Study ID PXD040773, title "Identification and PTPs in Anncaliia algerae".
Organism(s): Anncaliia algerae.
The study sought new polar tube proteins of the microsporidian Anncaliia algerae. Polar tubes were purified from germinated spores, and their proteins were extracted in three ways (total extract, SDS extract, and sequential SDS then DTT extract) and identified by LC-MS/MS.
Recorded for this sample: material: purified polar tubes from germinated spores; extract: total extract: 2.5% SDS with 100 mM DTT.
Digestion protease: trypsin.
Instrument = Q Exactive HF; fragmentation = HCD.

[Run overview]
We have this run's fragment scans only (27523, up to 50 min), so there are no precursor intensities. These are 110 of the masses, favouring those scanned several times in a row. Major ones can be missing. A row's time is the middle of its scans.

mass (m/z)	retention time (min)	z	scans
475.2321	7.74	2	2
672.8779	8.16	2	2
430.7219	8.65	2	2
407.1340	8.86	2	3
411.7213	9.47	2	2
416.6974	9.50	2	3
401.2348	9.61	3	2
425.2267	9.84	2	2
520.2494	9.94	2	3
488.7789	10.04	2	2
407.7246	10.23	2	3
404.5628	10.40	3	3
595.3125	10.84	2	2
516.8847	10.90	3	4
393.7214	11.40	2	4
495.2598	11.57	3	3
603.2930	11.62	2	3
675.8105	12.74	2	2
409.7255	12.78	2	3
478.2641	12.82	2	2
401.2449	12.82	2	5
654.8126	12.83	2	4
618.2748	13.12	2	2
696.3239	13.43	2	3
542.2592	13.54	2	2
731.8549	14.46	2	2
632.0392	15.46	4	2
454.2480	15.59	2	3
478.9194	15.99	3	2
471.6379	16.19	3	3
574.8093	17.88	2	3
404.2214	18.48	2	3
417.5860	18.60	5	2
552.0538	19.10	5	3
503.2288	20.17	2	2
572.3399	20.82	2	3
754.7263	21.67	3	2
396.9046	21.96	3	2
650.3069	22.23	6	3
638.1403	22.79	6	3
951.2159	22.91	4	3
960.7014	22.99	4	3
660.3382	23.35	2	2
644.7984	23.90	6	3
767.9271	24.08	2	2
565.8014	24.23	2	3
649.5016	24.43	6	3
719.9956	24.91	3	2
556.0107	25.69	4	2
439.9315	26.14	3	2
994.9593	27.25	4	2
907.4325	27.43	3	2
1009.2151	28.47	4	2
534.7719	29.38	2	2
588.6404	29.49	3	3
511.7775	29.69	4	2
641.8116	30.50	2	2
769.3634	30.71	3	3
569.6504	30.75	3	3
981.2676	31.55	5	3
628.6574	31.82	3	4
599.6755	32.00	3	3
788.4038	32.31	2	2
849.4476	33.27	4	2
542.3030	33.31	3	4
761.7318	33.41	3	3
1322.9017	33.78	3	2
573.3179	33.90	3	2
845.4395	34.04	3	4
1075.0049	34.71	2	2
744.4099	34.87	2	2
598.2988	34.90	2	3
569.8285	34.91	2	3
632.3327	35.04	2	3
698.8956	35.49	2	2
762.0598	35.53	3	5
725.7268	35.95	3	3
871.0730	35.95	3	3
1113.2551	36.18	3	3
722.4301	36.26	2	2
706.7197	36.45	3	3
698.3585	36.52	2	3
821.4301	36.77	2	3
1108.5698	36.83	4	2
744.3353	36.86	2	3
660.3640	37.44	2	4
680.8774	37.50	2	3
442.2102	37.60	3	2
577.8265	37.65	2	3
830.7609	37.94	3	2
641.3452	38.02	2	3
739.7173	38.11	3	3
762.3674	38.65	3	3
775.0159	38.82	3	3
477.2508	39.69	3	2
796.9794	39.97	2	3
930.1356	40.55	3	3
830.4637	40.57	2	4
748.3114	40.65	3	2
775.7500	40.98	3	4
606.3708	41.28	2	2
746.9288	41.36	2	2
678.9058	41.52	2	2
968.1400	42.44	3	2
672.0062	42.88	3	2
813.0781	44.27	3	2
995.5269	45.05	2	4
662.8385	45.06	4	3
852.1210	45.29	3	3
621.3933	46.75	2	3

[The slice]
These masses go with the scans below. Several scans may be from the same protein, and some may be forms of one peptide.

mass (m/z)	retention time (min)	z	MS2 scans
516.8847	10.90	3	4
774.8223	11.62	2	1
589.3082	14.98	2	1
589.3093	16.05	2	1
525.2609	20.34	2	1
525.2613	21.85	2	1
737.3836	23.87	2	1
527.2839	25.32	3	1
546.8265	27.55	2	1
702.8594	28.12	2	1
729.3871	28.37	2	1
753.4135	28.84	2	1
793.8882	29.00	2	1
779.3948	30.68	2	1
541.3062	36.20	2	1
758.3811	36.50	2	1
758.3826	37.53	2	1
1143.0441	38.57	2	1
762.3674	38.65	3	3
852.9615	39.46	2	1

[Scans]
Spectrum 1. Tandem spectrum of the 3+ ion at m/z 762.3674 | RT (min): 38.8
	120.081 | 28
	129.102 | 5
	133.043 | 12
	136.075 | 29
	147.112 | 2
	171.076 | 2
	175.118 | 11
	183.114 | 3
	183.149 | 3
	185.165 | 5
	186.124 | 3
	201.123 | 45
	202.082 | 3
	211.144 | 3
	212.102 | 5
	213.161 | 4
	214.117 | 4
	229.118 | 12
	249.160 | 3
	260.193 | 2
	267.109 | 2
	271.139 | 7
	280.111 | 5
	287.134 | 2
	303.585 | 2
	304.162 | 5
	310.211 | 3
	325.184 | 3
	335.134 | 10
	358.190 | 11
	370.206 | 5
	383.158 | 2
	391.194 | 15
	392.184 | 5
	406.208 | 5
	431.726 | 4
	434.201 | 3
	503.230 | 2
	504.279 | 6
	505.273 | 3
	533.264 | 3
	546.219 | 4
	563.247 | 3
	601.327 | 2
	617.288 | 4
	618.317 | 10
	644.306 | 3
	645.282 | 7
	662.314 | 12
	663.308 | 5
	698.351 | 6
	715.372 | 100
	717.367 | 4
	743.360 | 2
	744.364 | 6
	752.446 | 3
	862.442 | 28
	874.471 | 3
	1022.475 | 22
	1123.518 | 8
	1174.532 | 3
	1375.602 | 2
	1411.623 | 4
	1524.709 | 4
Call: DLYGNVVLSGGSTC(+57.02)FPNLSER, probability 99%
Peaks accounted for:
F immonium: 120.081
C(cam) immonium: 133.043
Y immonium: 136.075
y1: 175.118
int VL-CO: 185.165
int NV-CO: 186.124
a2: 201.123
int SGG: 202.082
int PN: 212.102
int VL: 213.161
int NV: 214.117
b2: 229.118
int GNV: 271.139
y2-NH3: 287.134
y2: 304.162
int PNL: 325.184
int YGN: 335.134
y6++: 358.190
int GNVV: 370.206
y3: 391.194
b3: 392.184
y7++: 431.726
int YGNV: 434.201
y8-NH3++: 503.230
y4: 504.279
b5-NH3: 546.219
b5: 563.247
y5: 618.317
b6-H2O: 644.306
b6-NH3: 645.282
b6: 662.314
y6-NH3: 698.351
y6: 715.372
b7-NH3: 744.364
y7: 862.442
b8: 874.471
y8: 1022.475
y9: 1123.518
y13: 1411.623
y14: 1524.709

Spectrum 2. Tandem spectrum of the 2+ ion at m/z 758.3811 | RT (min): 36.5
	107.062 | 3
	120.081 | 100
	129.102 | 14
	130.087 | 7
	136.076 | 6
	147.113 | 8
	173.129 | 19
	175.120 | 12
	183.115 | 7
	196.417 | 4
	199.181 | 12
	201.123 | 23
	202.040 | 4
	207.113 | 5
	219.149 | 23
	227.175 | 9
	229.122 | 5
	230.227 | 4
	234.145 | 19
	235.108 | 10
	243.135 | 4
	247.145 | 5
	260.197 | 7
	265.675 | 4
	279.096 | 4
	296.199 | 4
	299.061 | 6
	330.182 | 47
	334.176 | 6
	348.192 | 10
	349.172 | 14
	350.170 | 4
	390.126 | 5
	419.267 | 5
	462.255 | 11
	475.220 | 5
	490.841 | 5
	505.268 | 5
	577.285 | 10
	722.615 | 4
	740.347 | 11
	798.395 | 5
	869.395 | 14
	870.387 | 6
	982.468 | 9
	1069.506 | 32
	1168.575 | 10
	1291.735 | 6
Call: LSFVSLEYDIDSK, probability 99%
Peaks accounted for:
F immonium: 120.081
y1-H2O: 129.102
y1-NH3: 130.087
Y immonium: 136.076
y1: 147.113
a2: 173.129
b2-H2O: 183.115
b2: 201.123
int SF-CO: 207.113
int FV-CO: 219.149
y2: 234.145
int SF: 235.108
int LE: 243.135
int FV: 247.145
int YD: 279.096
b3-H2O: 330.182
int SFV: 334.176
b3: 348.192
y3: 349.172
y4: 462.255
y5: 577.285
y6: 740.347
y7: 869.395
y8: 982.468
y9: 1069.506
y10: 1168.575

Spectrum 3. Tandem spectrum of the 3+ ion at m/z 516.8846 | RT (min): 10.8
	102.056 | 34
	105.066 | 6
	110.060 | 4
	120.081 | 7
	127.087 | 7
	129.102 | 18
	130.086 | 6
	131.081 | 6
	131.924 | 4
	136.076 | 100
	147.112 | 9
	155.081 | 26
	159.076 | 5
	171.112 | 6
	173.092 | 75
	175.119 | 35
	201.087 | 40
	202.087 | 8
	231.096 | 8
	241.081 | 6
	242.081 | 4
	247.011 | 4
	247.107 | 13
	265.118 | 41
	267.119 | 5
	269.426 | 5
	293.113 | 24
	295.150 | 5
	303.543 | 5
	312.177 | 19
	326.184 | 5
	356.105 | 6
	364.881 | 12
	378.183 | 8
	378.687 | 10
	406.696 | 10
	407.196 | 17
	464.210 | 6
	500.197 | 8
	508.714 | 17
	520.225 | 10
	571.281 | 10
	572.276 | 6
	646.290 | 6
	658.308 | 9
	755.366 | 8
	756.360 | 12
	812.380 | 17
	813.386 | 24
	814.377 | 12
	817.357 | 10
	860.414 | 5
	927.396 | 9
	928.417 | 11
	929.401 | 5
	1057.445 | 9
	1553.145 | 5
Call: AEYEEDGPSC(+57.02)VHR, probability 99%
Peaks accounted for:
E immonium: 102.056
int GP-CO: 127.087
Y immonium: 136.076
int GP: 155.081
a2: 173.092
y1: 175.119
b2: 201.087
int EY-CO: 265.118
int EY: 293.113
y2-NH3: 295.150
y2: 312.177
y6++: 378.183
y7++: 406.696
y8++: 464.210
y9-NH3++: 520.225
y4: 571.281
y5: 658.308
y6: 755.366
y7: 812.380
y8: 927.396

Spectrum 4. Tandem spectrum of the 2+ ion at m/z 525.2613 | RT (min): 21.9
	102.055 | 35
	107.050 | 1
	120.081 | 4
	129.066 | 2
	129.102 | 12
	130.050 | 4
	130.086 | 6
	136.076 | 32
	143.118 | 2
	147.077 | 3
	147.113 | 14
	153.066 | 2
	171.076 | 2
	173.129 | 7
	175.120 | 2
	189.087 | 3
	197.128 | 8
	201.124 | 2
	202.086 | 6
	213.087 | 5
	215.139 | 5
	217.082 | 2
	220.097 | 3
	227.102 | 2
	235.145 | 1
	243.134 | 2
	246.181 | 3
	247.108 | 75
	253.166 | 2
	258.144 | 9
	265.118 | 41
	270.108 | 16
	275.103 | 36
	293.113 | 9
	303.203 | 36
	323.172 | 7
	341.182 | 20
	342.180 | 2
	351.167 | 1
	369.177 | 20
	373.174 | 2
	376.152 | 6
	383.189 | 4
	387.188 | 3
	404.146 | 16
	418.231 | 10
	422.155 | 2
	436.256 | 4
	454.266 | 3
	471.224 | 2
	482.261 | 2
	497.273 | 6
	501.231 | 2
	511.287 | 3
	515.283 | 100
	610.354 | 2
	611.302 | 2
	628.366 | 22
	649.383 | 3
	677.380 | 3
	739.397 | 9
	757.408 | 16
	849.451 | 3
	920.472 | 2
Call: EYELPDGVK, probability 99%
Peaks accounted for:
a1: 102.055
y1-H2O: 129.102
y1-NH3: 130.086
Y immonium: 136.076
y1: 147.113
int PD: 213.087
int EL-CO: 215.139
int EL: 243.134
y2: 246.181
y5++: 258.144
a2: 265.118
int PDG: 270.108
b2-H2O: 275.103
b2: 293.113
y3: 303.203
int PDGV: 369.177
int LPDG: 383.189
b3-H2O: 404.146
y4: 418.231
b3: 422.155
y5-H2O: 497.273
y5: 515.283
y6-H2O: 610.354
y6: 628.366
y7-H2O: 739.397
y7: 757.408
y8: 920.472

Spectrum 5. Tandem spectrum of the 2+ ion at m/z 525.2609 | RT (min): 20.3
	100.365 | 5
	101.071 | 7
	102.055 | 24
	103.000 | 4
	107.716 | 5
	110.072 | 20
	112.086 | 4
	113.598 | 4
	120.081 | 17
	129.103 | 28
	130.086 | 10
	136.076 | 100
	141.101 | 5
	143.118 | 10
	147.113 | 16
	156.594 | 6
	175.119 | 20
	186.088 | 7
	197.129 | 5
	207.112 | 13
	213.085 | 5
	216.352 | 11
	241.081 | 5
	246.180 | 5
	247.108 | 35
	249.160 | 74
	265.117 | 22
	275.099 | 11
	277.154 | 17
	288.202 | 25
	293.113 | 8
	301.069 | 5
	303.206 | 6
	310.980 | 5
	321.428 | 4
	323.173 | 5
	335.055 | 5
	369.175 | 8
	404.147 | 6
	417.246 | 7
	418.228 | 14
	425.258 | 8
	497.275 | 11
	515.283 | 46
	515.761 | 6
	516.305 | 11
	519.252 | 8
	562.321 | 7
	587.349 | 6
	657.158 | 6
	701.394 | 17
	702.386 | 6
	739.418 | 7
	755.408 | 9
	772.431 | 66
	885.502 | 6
The same precursor as scan 4, but 2 min earlier. The peaks in common include scan 4's b2, y1, y2, y3, y4 and y5.
Call: EYELPDGVK, probability 99%
Peaks accounted for:
a1: 102.055
y1-H2O: 129.103
y1-NH3: 130.086
Y immonium: 136.076
y1: 147.113
y2: 246.180
a2: 265.117
b2-H2O: 275.099
b2: 293.113
y3: 303.206
int PDGV: 369.175
b3-H2O: 404.147
y4: 418.228
y5-H2O: 497.275
y5: 515.283

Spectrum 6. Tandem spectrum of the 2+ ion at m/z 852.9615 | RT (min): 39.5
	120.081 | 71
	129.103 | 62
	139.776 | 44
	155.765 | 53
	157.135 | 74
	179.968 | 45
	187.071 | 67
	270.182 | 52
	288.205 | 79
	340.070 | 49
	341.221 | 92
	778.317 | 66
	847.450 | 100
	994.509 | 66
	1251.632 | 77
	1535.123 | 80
Call: LGVALEQFTSLEELR, probability 90%
Peaks accounted for:
F immonium: 120.081
b3: 270.182
y2: 288.205
b4: 341.221
y7: 847.450
y8: 994.509
y10: 1251.632

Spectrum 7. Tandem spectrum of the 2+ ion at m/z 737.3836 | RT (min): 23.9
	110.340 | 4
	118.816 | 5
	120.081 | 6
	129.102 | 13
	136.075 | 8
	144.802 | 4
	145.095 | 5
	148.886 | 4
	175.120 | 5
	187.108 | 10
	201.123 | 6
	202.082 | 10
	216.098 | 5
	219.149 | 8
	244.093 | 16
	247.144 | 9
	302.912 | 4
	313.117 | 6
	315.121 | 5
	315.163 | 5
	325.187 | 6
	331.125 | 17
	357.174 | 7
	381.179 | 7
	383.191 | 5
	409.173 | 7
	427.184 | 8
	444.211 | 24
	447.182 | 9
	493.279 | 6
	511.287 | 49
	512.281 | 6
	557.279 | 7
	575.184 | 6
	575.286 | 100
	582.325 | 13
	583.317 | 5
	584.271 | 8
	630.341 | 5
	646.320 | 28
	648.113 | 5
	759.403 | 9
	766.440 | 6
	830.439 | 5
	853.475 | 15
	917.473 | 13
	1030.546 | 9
Call: ISNELSALAPPSM(+15.99)K, probability 99%
Peaks accounted for:
y1-H2O: 129.102
b2: 201.123
int SN: 202.082
int NE-CO: 216.098
int NE: 244.093
b3: 315.163
int SNE: 331.125
int NEL: 357.174
y3: 381.179
b4-NH3: 427.184
b4: 444.211
y5-CH4SO: 511.287
y5-H2O: 557.279
y5: 575.286
y6-CH4SO: 582.325
y6: 646.320
y7: 759.403
y8-CH4SO: 766.440
y8: 830.439
y9-CH4SO: 853.475
y9: 917.473
y10: 1030.546

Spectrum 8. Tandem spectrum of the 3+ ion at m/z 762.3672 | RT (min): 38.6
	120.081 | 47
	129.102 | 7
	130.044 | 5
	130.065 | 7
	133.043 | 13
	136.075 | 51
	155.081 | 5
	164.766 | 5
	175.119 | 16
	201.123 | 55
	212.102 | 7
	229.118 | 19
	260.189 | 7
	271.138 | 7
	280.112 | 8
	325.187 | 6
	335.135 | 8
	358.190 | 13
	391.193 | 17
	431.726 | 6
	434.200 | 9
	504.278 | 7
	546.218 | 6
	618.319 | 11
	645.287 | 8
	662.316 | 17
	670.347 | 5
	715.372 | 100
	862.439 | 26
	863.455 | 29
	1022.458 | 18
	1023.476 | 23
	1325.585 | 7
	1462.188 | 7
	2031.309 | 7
The same precursor as scan 1 and at about the same time. Recurring here: scan 1's y3, y4, y5, y6, y6++, y7, y7++ and y8.
Call: DLYGNVVLSGGSTC(+57.02)FPNLSER, probability 90%
Peaks accounted for:
F immonium: 120.081
C(cam) immonium: 133.043
Y immonium: 136.075
y1: 175.119
a2: 201.123
int PN: 212.102
b2: 229.118
int GNV: 271.138
int PNL: 325.187
int YGN: 335.135
y6++: 358.190
y3: 391.193
y7++: 431.726
int YGNV: 434.200
y4: 504.278
b5-NH3: 546.218
y5: 618.319
b6-NH3: 645.287
b6: 662.316
y6: 715.372
y7: 862.439
y8: 1022.458

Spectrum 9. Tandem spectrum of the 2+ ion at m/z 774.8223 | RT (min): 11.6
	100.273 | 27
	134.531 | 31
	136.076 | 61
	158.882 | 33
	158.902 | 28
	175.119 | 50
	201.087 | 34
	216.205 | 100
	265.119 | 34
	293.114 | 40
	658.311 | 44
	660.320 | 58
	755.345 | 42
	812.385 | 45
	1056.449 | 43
The same neutral mass as scan 3, in a different charge state. The peaks in common include that scan's b2, y1, y5 and y7.
Call: AEYEEDGPSC(+57.02)VHR, probability 90%
Peaks accounted for:
Y immonium: 136.076
y1: 175.119
b2: 201.087
int EY-CO: 265.119
int EY: 293.114
y5: 658.311
y7: 812.385
y9: 1056.449

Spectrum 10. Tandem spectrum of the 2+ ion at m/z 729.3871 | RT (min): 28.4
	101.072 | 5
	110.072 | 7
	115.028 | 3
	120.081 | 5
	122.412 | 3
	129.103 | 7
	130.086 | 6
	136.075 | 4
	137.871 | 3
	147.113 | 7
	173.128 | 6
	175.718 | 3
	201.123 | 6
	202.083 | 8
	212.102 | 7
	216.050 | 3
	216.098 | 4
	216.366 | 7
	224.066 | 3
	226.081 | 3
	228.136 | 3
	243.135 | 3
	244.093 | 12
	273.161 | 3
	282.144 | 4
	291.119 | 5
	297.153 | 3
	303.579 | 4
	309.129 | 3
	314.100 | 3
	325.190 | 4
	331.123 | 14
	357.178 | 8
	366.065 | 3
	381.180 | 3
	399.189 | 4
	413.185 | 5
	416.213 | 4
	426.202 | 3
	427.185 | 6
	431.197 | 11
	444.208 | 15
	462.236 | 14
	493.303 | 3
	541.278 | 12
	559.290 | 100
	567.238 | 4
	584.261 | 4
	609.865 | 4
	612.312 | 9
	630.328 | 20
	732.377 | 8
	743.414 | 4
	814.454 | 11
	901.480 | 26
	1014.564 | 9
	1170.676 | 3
Against scan 7, this peptide measures about 15.99 Da lighter. The peaks in common include scan 7's b2 and b4. Shifted by that mass: scan 7's y5 to 559.290, y6 to 630.328, y7 to 743.414, y8 to 814.454, y9 to 901.480.
Call: ISNELSALAPPSMK, probability 99%
Peaks accounted for:
y1-H2O: 129.103
y1-NH3: 130.086
y1: 147.113
a2: 173.128
b2: 201.123
int SN: 202.083
int NE-CO: 216.098
int NE-H2O: 226.081
int EL: 243.135
int NE: 244.093
int PPS: 282.144
b3-H2O: 297.153
int SNE: 331.123
int NEL: 357.178
int PPSM: 413.185
a4: 416.213
b4-H2O: 426.202
b4-NH3: 427.185
b4: 444.208
y4: 462.236
y5-H2O: 541.278
y5: 559.290
y6-H2O: 612.312
y6: 630.328
y7: 743.414
y8: 814.454
y9: 901.480
y10: 1014.564

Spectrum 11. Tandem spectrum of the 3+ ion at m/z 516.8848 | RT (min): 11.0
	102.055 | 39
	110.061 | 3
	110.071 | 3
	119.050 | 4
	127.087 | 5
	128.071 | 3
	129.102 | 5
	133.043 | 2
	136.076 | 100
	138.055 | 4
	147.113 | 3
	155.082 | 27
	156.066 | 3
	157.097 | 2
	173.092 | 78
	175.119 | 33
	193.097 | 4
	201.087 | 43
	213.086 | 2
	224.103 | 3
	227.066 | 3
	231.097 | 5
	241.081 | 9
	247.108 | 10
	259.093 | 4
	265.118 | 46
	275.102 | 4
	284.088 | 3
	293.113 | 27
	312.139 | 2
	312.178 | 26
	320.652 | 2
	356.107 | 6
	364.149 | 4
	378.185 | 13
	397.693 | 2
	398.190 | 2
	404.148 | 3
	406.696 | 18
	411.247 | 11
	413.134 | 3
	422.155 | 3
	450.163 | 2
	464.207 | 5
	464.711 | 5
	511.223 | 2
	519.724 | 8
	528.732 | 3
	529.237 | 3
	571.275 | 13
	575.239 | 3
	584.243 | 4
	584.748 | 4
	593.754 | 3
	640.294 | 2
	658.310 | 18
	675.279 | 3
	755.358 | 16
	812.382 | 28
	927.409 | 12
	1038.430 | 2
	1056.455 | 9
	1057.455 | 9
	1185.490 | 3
Same precursor as scan 3 and at about the same time. Recurring here: that scan's y4, y5, y6, y6++, y7, y7++, y8 and y8++.
Call: AEYEEDGPSC(+57.02)VHR, probability 99%
Peaks accounted for:
E immonium: 102.055
H immonium: 110.071
int GP-CO: 127.087
C(cam) immonium: 133.043
Y immonium: 136.076
int GP: 155.082
a2: 173.092
y1: 175.119
b2: 201.087
int EE-CO: 231.097
int EE-H2O: 241.081
int EE: 259.093
int EY-CO: 265.118
int EY-H2O: 275.102
int EY: 293.113
y2: 312.178
y5-H2O++: 320.652
b3: 364.149
y6++: 378.185
y7-H2O++: 397.693
int EYE-H2O: 404.148
y7++: 406.696
y3: 411.247
int EYE: 422.155
y8++: 464.207
y8++ isotope: 464.711
y9-H2O++: 519.724
y9++: 528.732
y9++ isotope: 529.237
y4: 571.275
y10-H2O++: 584.243
y10-H2O++ isotope: 584.748
y5-H2O: 640.294
y5: 658.310
y6: 755.358
y7: 812.382
y8: 927.409
y9-H2O: 1038.430
y9: 1056.455
y9 isotope: 1057.455
y10: 1185.490

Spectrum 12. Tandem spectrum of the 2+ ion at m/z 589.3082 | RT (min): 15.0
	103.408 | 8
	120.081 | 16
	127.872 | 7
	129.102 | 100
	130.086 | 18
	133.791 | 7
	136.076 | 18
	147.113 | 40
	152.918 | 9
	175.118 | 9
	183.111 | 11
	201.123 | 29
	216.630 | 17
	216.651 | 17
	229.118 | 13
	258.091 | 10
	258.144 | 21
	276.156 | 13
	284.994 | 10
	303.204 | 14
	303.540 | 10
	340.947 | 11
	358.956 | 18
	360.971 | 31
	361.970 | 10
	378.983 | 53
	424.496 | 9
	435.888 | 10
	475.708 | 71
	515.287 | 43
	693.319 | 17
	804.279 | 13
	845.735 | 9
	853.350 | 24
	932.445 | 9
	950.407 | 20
Against scan 4, this peptide measures about 128.09 Da heavier. Shared peaks include that scan's y1, y3 and y5.
Call: KEYELPDGVK, probability 99%
Peaks accounted for:
y1-H2O: 129.102
y1-NH3: 130.086
Y immonium: 136.076
y1: 147.113
b2: 258.144
y3: 303.204
y5: 515.287
b8: 932.445

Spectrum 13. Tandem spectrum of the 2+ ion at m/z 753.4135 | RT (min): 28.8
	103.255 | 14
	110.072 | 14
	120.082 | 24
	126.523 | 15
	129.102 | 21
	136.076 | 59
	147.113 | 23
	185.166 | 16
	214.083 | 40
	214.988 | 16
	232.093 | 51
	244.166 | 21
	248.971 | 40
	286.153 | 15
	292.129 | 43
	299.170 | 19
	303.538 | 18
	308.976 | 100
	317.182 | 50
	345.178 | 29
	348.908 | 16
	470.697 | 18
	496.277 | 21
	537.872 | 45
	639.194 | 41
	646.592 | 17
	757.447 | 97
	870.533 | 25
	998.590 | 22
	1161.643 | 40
Call: SSGIYQIPTLTTPK, probability 99%
Peaks accounted for:
y1-H2O: 129.102
Y immonium: 136.076
y1: 147.113
b3-H2O: 214.083
b3: 232.093
y2: 244.166
int YQ: 292.129
a4: 317.182
b4: 345.178
y7: 757.447
y8: 870.533
y9: 998.590
y10: 1161.643

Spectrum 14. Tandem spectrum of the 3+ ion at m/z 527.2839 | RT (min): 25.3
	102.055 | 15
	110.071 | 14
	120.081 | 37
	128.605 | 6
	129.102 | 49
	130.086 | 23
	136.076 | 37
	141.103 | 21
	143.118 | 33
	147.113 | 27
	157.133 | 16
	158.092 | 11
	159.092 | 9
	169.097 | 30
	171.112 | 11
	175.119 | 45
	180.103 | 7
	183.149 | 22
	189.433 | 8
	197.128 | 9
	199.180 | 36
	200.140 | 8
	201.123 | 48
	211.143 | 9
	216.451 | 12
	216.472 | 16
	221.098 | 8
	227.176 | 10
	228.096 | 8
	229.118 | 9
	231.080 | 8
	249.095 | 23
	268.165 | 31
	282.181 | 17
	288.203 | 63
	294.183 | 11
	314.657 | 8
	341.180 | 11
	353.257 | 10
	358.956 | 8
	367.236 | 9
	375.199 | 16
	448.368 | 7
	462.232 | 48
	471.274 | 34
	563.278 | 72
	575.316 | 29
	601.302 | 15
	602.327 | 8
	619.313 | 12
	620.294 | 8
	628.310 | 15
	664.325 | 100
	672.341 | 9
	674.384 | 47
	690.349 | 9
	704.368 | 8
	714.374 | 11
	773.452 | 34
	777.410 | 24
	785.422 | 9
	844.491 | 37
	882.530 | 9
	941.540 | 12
Call: LLM(+15.99)TSGIALTTSAER, probability 98%
Peaks accounted for:
E immonium: 102.055
y1-NH3: 158.092
y1: 175.119
a2: 199.180
b2: 227.176
y3: 375.199
y4: 462.232
y5: 563.278
b6-H2O: 601.302
b6: 619.313
y6: 664.325
y7: 777.410
b8-H2O: 785.422

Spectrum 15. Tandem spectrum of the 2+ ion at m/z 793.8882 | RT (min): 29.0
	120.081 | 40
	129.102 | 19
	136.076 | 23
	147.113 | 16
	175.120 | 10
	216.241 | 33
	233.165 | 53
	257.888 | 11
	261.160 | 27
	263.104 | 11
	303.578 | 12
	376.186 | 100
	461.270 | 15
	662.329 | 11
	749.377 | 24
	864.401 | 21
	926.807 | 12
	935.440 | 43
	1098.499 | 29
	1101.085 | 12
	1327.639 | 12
Call: IFDLYADSSNNTVK, probability 99%
Peaks accounted for:
F immonium: 120.081
y1-H2O: 129.102
Y immonium: 136.076
y1: 147.113
a2: 233.165
b2: 261.160
int FD: 263.104
b3: 376.186
y4: 461.270
y7: 749.377
y8: 864.401
y9: 935.440
y10: 1098.499

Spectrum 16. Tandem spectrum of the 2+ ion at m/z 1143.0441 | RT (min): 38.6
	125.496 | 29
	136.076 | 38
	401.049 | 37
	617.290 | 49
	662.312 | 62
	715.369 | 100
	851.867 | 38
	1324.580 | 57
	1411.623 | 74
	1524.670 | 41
The same neutral mass as scan 1, in a different charge state and at about the same time. Recurring here: that scan's b6, y6 and y13.
Call: DLYGNVVLSGGSTC(+57.02)FPNLSER, probability 60%
Peaks accounted for:
Y immonium: 136.076
b6: 662.312
y6: 715.369
y12: 1324.580
y13: 1411.623

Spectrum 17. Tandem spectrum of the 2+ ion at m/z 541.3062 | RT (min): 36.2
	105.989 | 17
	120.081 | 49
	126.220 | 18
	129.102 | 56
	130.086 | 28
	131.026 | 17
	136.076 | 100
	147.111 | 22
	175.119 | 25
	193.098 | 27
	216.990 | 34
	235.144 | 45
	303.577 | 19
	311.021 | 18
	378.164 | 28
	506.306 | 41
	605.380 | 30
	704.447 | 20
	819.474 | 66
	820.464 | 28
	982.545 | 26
Call: VYDVVALFR, probability 99%
Peaks accounted for:
F immonium: 120.081
Y immonium: 136.076
y1: 175.119
a2: 235.144
b3: 378.164
y4: 506.306
y5: 605.380
y6: 704.447
y7: 819.474
y8: 982.545

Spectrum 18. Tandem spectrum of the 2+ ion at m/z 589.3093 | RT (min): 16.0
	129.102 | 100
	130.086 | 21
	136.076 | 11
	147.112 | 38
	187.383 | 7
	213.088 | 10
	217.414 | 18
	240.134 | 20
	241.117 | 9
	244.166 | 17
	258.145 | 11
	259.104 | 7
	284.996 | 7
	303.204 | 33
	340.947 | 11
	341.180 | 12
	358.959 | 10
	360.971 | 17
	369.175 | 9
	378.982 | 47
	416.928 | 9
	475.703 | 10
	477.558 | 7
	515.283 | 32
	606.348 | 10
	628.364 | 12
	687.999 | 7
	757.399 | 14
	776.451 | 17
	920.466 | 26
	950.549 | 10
The same precursor as scan 12. Shared peaks include that scan's b2, y1, y3 and y5.
Call: KEYELPDGVK, probability 99%
Peaks accounted for:
y1-H2O: 129.102
y1-NH3: 130.086
Y immonium: 136.076
y1: 147.112
int PD: 213.088
b2-H2O: 240.134
b2-NH3: 241.117
b2: 258.145
y3: 303.204
int PDGV: 369.175
y5: 515.283
y6: 628.364
y7: 757.399
y8: 920.466

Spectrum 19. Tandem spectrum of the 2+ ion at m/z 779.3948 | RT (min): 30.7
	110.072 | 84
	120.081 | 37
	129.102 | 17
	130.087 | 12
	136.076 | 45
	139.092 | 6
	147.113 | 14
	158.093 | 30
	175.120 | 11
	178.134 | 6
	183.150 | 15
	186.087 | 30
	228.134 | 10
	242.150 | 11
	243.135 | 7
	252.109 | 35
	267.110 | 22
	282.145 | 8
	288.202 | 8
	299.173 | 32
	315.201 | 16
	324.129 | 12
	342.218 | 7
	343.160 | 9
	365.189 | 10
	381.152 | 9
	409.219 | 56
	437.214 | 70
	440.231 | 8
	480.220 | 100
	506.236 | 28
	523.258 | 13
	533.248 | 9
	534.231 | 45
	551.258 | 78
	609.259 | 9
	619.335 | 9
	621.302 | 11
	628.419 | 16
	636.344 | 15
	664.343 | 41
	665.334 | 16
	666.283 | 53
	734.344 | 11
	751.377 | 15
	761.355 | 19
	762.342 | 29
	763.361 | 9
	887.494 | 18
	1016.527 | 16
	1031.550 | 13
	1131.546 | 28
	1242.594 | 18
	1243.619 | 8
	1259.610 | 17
Call: NALQDEGSDLNLLR, probability 99%
Peaks accounted for:
a2: 158.093
y1: 175.120
b2: 186.087
b3-NH3: 282.145
y2: 288.202
b3: 299.173
int DLN: 343.160
b4-H2O: 409.219
y11-H2O++: 621.302
y5: 628.419
y8: 887.494
y9: 1016.527
y10: 1131.546
y11-NH3: 1242.594
y11: 1259.610

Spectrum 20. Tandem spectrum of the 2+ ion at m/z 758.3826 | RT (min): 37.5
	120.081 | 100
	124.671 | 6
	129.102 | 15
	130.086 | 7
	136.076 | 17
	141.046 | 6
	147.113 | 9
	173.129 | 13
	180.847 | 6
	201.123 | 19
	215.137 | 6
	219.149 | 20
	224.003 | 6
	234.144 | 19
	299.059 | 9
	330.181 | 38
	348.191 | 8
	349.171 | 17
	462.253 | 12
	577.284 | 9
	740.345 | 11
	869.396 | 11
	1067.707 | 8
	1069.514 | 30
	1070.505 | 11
The same precursor as scan 2. Recurring here: that scan's y1, y2, y3, y4, y5, y6, y7 and y9.
Call: LSFVSLEYDIDSK, probability 99%
Peaks accounted for:
F immonium: 120.081
y1-H2O: 129.102
y1-NH3: 130.086
Y immonium: 136.076
y1: 147.113
a2: 173.129
b2: 201.123
y2: 234.144
b3-H2O: 330.181
b3: 348.191
y3: 349.171
y4: 462.253
y5: 577.284
y6: 740.345
y7: 869.396
y9: 1069.514

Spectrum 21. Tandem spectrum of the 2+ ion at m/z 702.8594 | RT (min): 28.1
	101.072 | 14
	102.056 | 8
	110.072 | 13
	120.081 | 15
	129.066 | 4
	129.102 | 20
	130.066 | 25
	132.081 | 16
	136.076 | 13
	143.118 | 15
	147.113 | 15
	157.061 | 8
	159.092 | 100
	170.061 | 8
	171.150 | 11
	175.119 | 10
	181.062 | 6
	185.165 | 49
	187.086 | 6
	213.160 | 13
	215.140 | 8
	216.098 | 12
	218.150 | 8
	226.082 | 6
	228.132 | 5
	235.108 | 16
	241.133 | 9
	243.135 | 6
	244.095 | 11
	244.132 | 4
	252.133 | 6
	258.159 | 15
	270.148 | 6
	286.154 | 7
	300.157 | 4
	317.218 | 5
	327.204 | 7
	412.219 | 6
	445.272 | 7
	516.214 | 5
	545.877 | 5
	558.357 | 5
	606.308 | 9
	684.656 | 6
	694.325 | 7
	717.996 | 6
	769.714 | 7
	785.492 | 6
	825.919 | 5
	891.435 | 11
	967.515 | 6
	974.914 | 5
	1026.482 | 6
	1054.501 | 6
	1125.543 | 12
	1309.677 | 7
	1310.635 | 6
Call: DFNNENLIQVAK, probability 90%
Peaks accounted for:
Q immonium: 101.072
E immonium: 102.056
F immonium: 120.081
y1-H2O: 129.102
y1: 147.113
y2: 218.150
a2: 235.108
y3: 317.218
y4: 445.272
y5: 558.357
y7: 785.492

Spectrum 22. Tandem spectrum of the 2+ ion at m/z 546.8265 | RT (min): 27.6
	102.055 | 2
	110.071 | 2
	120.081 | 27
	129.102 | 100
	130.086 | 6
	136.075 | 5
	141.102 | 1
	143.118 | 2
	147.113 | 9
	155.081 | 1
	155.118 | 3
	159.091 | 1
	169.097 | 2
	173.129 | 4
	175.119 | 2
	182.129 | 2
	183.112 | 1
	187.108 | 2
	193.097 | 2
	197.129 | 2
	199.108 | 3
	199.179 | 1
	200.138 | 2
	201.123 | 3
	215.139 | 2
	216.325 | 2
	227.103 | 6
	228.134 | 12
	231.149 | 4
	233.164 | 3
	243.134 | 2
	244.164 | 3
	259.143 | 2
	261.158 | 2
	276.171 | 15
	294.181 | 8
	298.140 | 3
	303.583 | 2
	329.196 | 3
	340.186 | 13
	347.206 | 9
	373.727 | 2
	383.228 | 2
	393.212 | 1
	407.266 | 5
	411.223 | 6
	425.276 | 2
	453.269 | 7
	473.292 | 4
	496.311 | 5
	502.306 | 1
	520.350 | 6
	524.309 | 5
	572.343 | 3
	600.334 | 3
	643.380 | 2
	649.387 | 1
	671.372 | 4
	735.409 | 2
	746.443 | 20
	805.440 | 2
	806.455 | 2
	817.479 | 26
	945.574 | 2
Call: FKAPELLFK, probability 99%
Peaks accounted for:
E immonium: 102.055
F immonium: 120.081
y1-H2O: 129.102
y1-NH3: 130.086
y1: 147.113
b2-NH3: 259.143
b2: 276.171
y2: 294.181
int APE: 298.140
b3-H2O: 329.196
int PEL: 340.186
b3: 347.206
y6++: 373.727
y3: 407.266
int APEL: 411.223
int PELL: 453.269
y8++: 473.292
y4: 520.350
y5: 649.387
y6: 746.443
y7: 817.479
y8: 945.574

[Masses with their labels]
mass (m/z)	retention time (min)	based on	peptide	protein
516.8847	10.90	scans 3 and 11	AEYEEDGPSC(+57.02)VHR	Actin-2 (A0A059F032)
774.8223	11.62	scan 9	AEYEEDGPSC(+57.02)VHR	Actin-2 (A0A059F032)
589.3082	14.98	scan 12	KEYELPDGVK	Actin-2 (A0A059F032)
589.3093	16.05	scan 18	KEYELPDGVK	Actin-2 (A0A059F032)
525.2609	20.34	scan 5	EYELPDGVK	Actin-2 (A0A059F032)
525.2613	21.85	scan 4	EYELPDGVK	Actin-2 (A0A059F032)
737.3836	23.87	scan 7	ISNELSALAPPSM(+15.99)K	Actin-2 (A0A059F032)
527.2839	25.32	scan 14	LLM(+15.99)TSGIALTTSAER	Actin-2 (A0A059F032)
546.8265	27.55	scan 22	FKAPELLFK	Actin-2 (A0A059F032)
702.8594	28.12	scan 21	DFNNENLIQVAK	ATP-dependent (S)-NAD(P)H-hydrate dehydratase (A0A059F2G7)
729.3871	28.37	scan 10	ISNELSALAPPSMK	Actin-2 (A0A059F032)
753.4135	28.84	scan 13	SSGIYQIPTLTTPK	MIF4G domain-containing protein (A0A059F233)
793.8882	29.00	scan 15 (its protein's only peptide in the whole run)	IFDLYADSSNNTVK	EF-hand domain-containing protein (A0A059F3W7) (rests on one peptide)
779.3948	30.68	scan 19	NALQDEGSDLNLLR	MIF4G domain-containing protein (A0A059F233)
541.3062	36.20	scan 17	VYDVVALFR	MIF4G domain-containing protein (A0A059F233)
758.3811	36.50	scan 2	LSFVSLEYDIDSK	Actin-2 (A0A059F032)
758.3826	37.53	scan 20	LSFVSLEYDIDSK	Actin-2 (A0A059F032)
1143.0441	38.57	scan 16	DLYGNVVLSGGSTC(+57.02)FPNLSER (uncertain)	Actin-2 (A0A059F032), if the peptide is right
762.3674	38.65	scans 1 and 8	DLYGNVVLSGGSTC(+57.02)FPNLSER	Actin-2 (A0A059F032)
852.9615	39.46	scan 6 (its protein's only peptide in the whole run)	LGVALEQFTSLEELR	Ran GTPase-activating protein 1 (A0A059F1U7) (rests on one peptide)

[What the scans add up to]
- Scans 1, 2, 3, 4, 5, 7, 8, 9, 10, 11, 12, 14, 18, 20 and 22: 8 peptides of Actin-2 (H312_02253, A0A059F032). These scans cover residues 192-206, 216-228, 235-244, 252-260, 289-323 and 357-369 of its 372 residues. Scan 16 may belong here too.
- Scans 13, 17 and 19: 3 peptides of MIF4G domain-containing protein (H312_01449, A0A059F233). These scans cover residues 196-209, 271-279 and 552-565 of its 722 residues.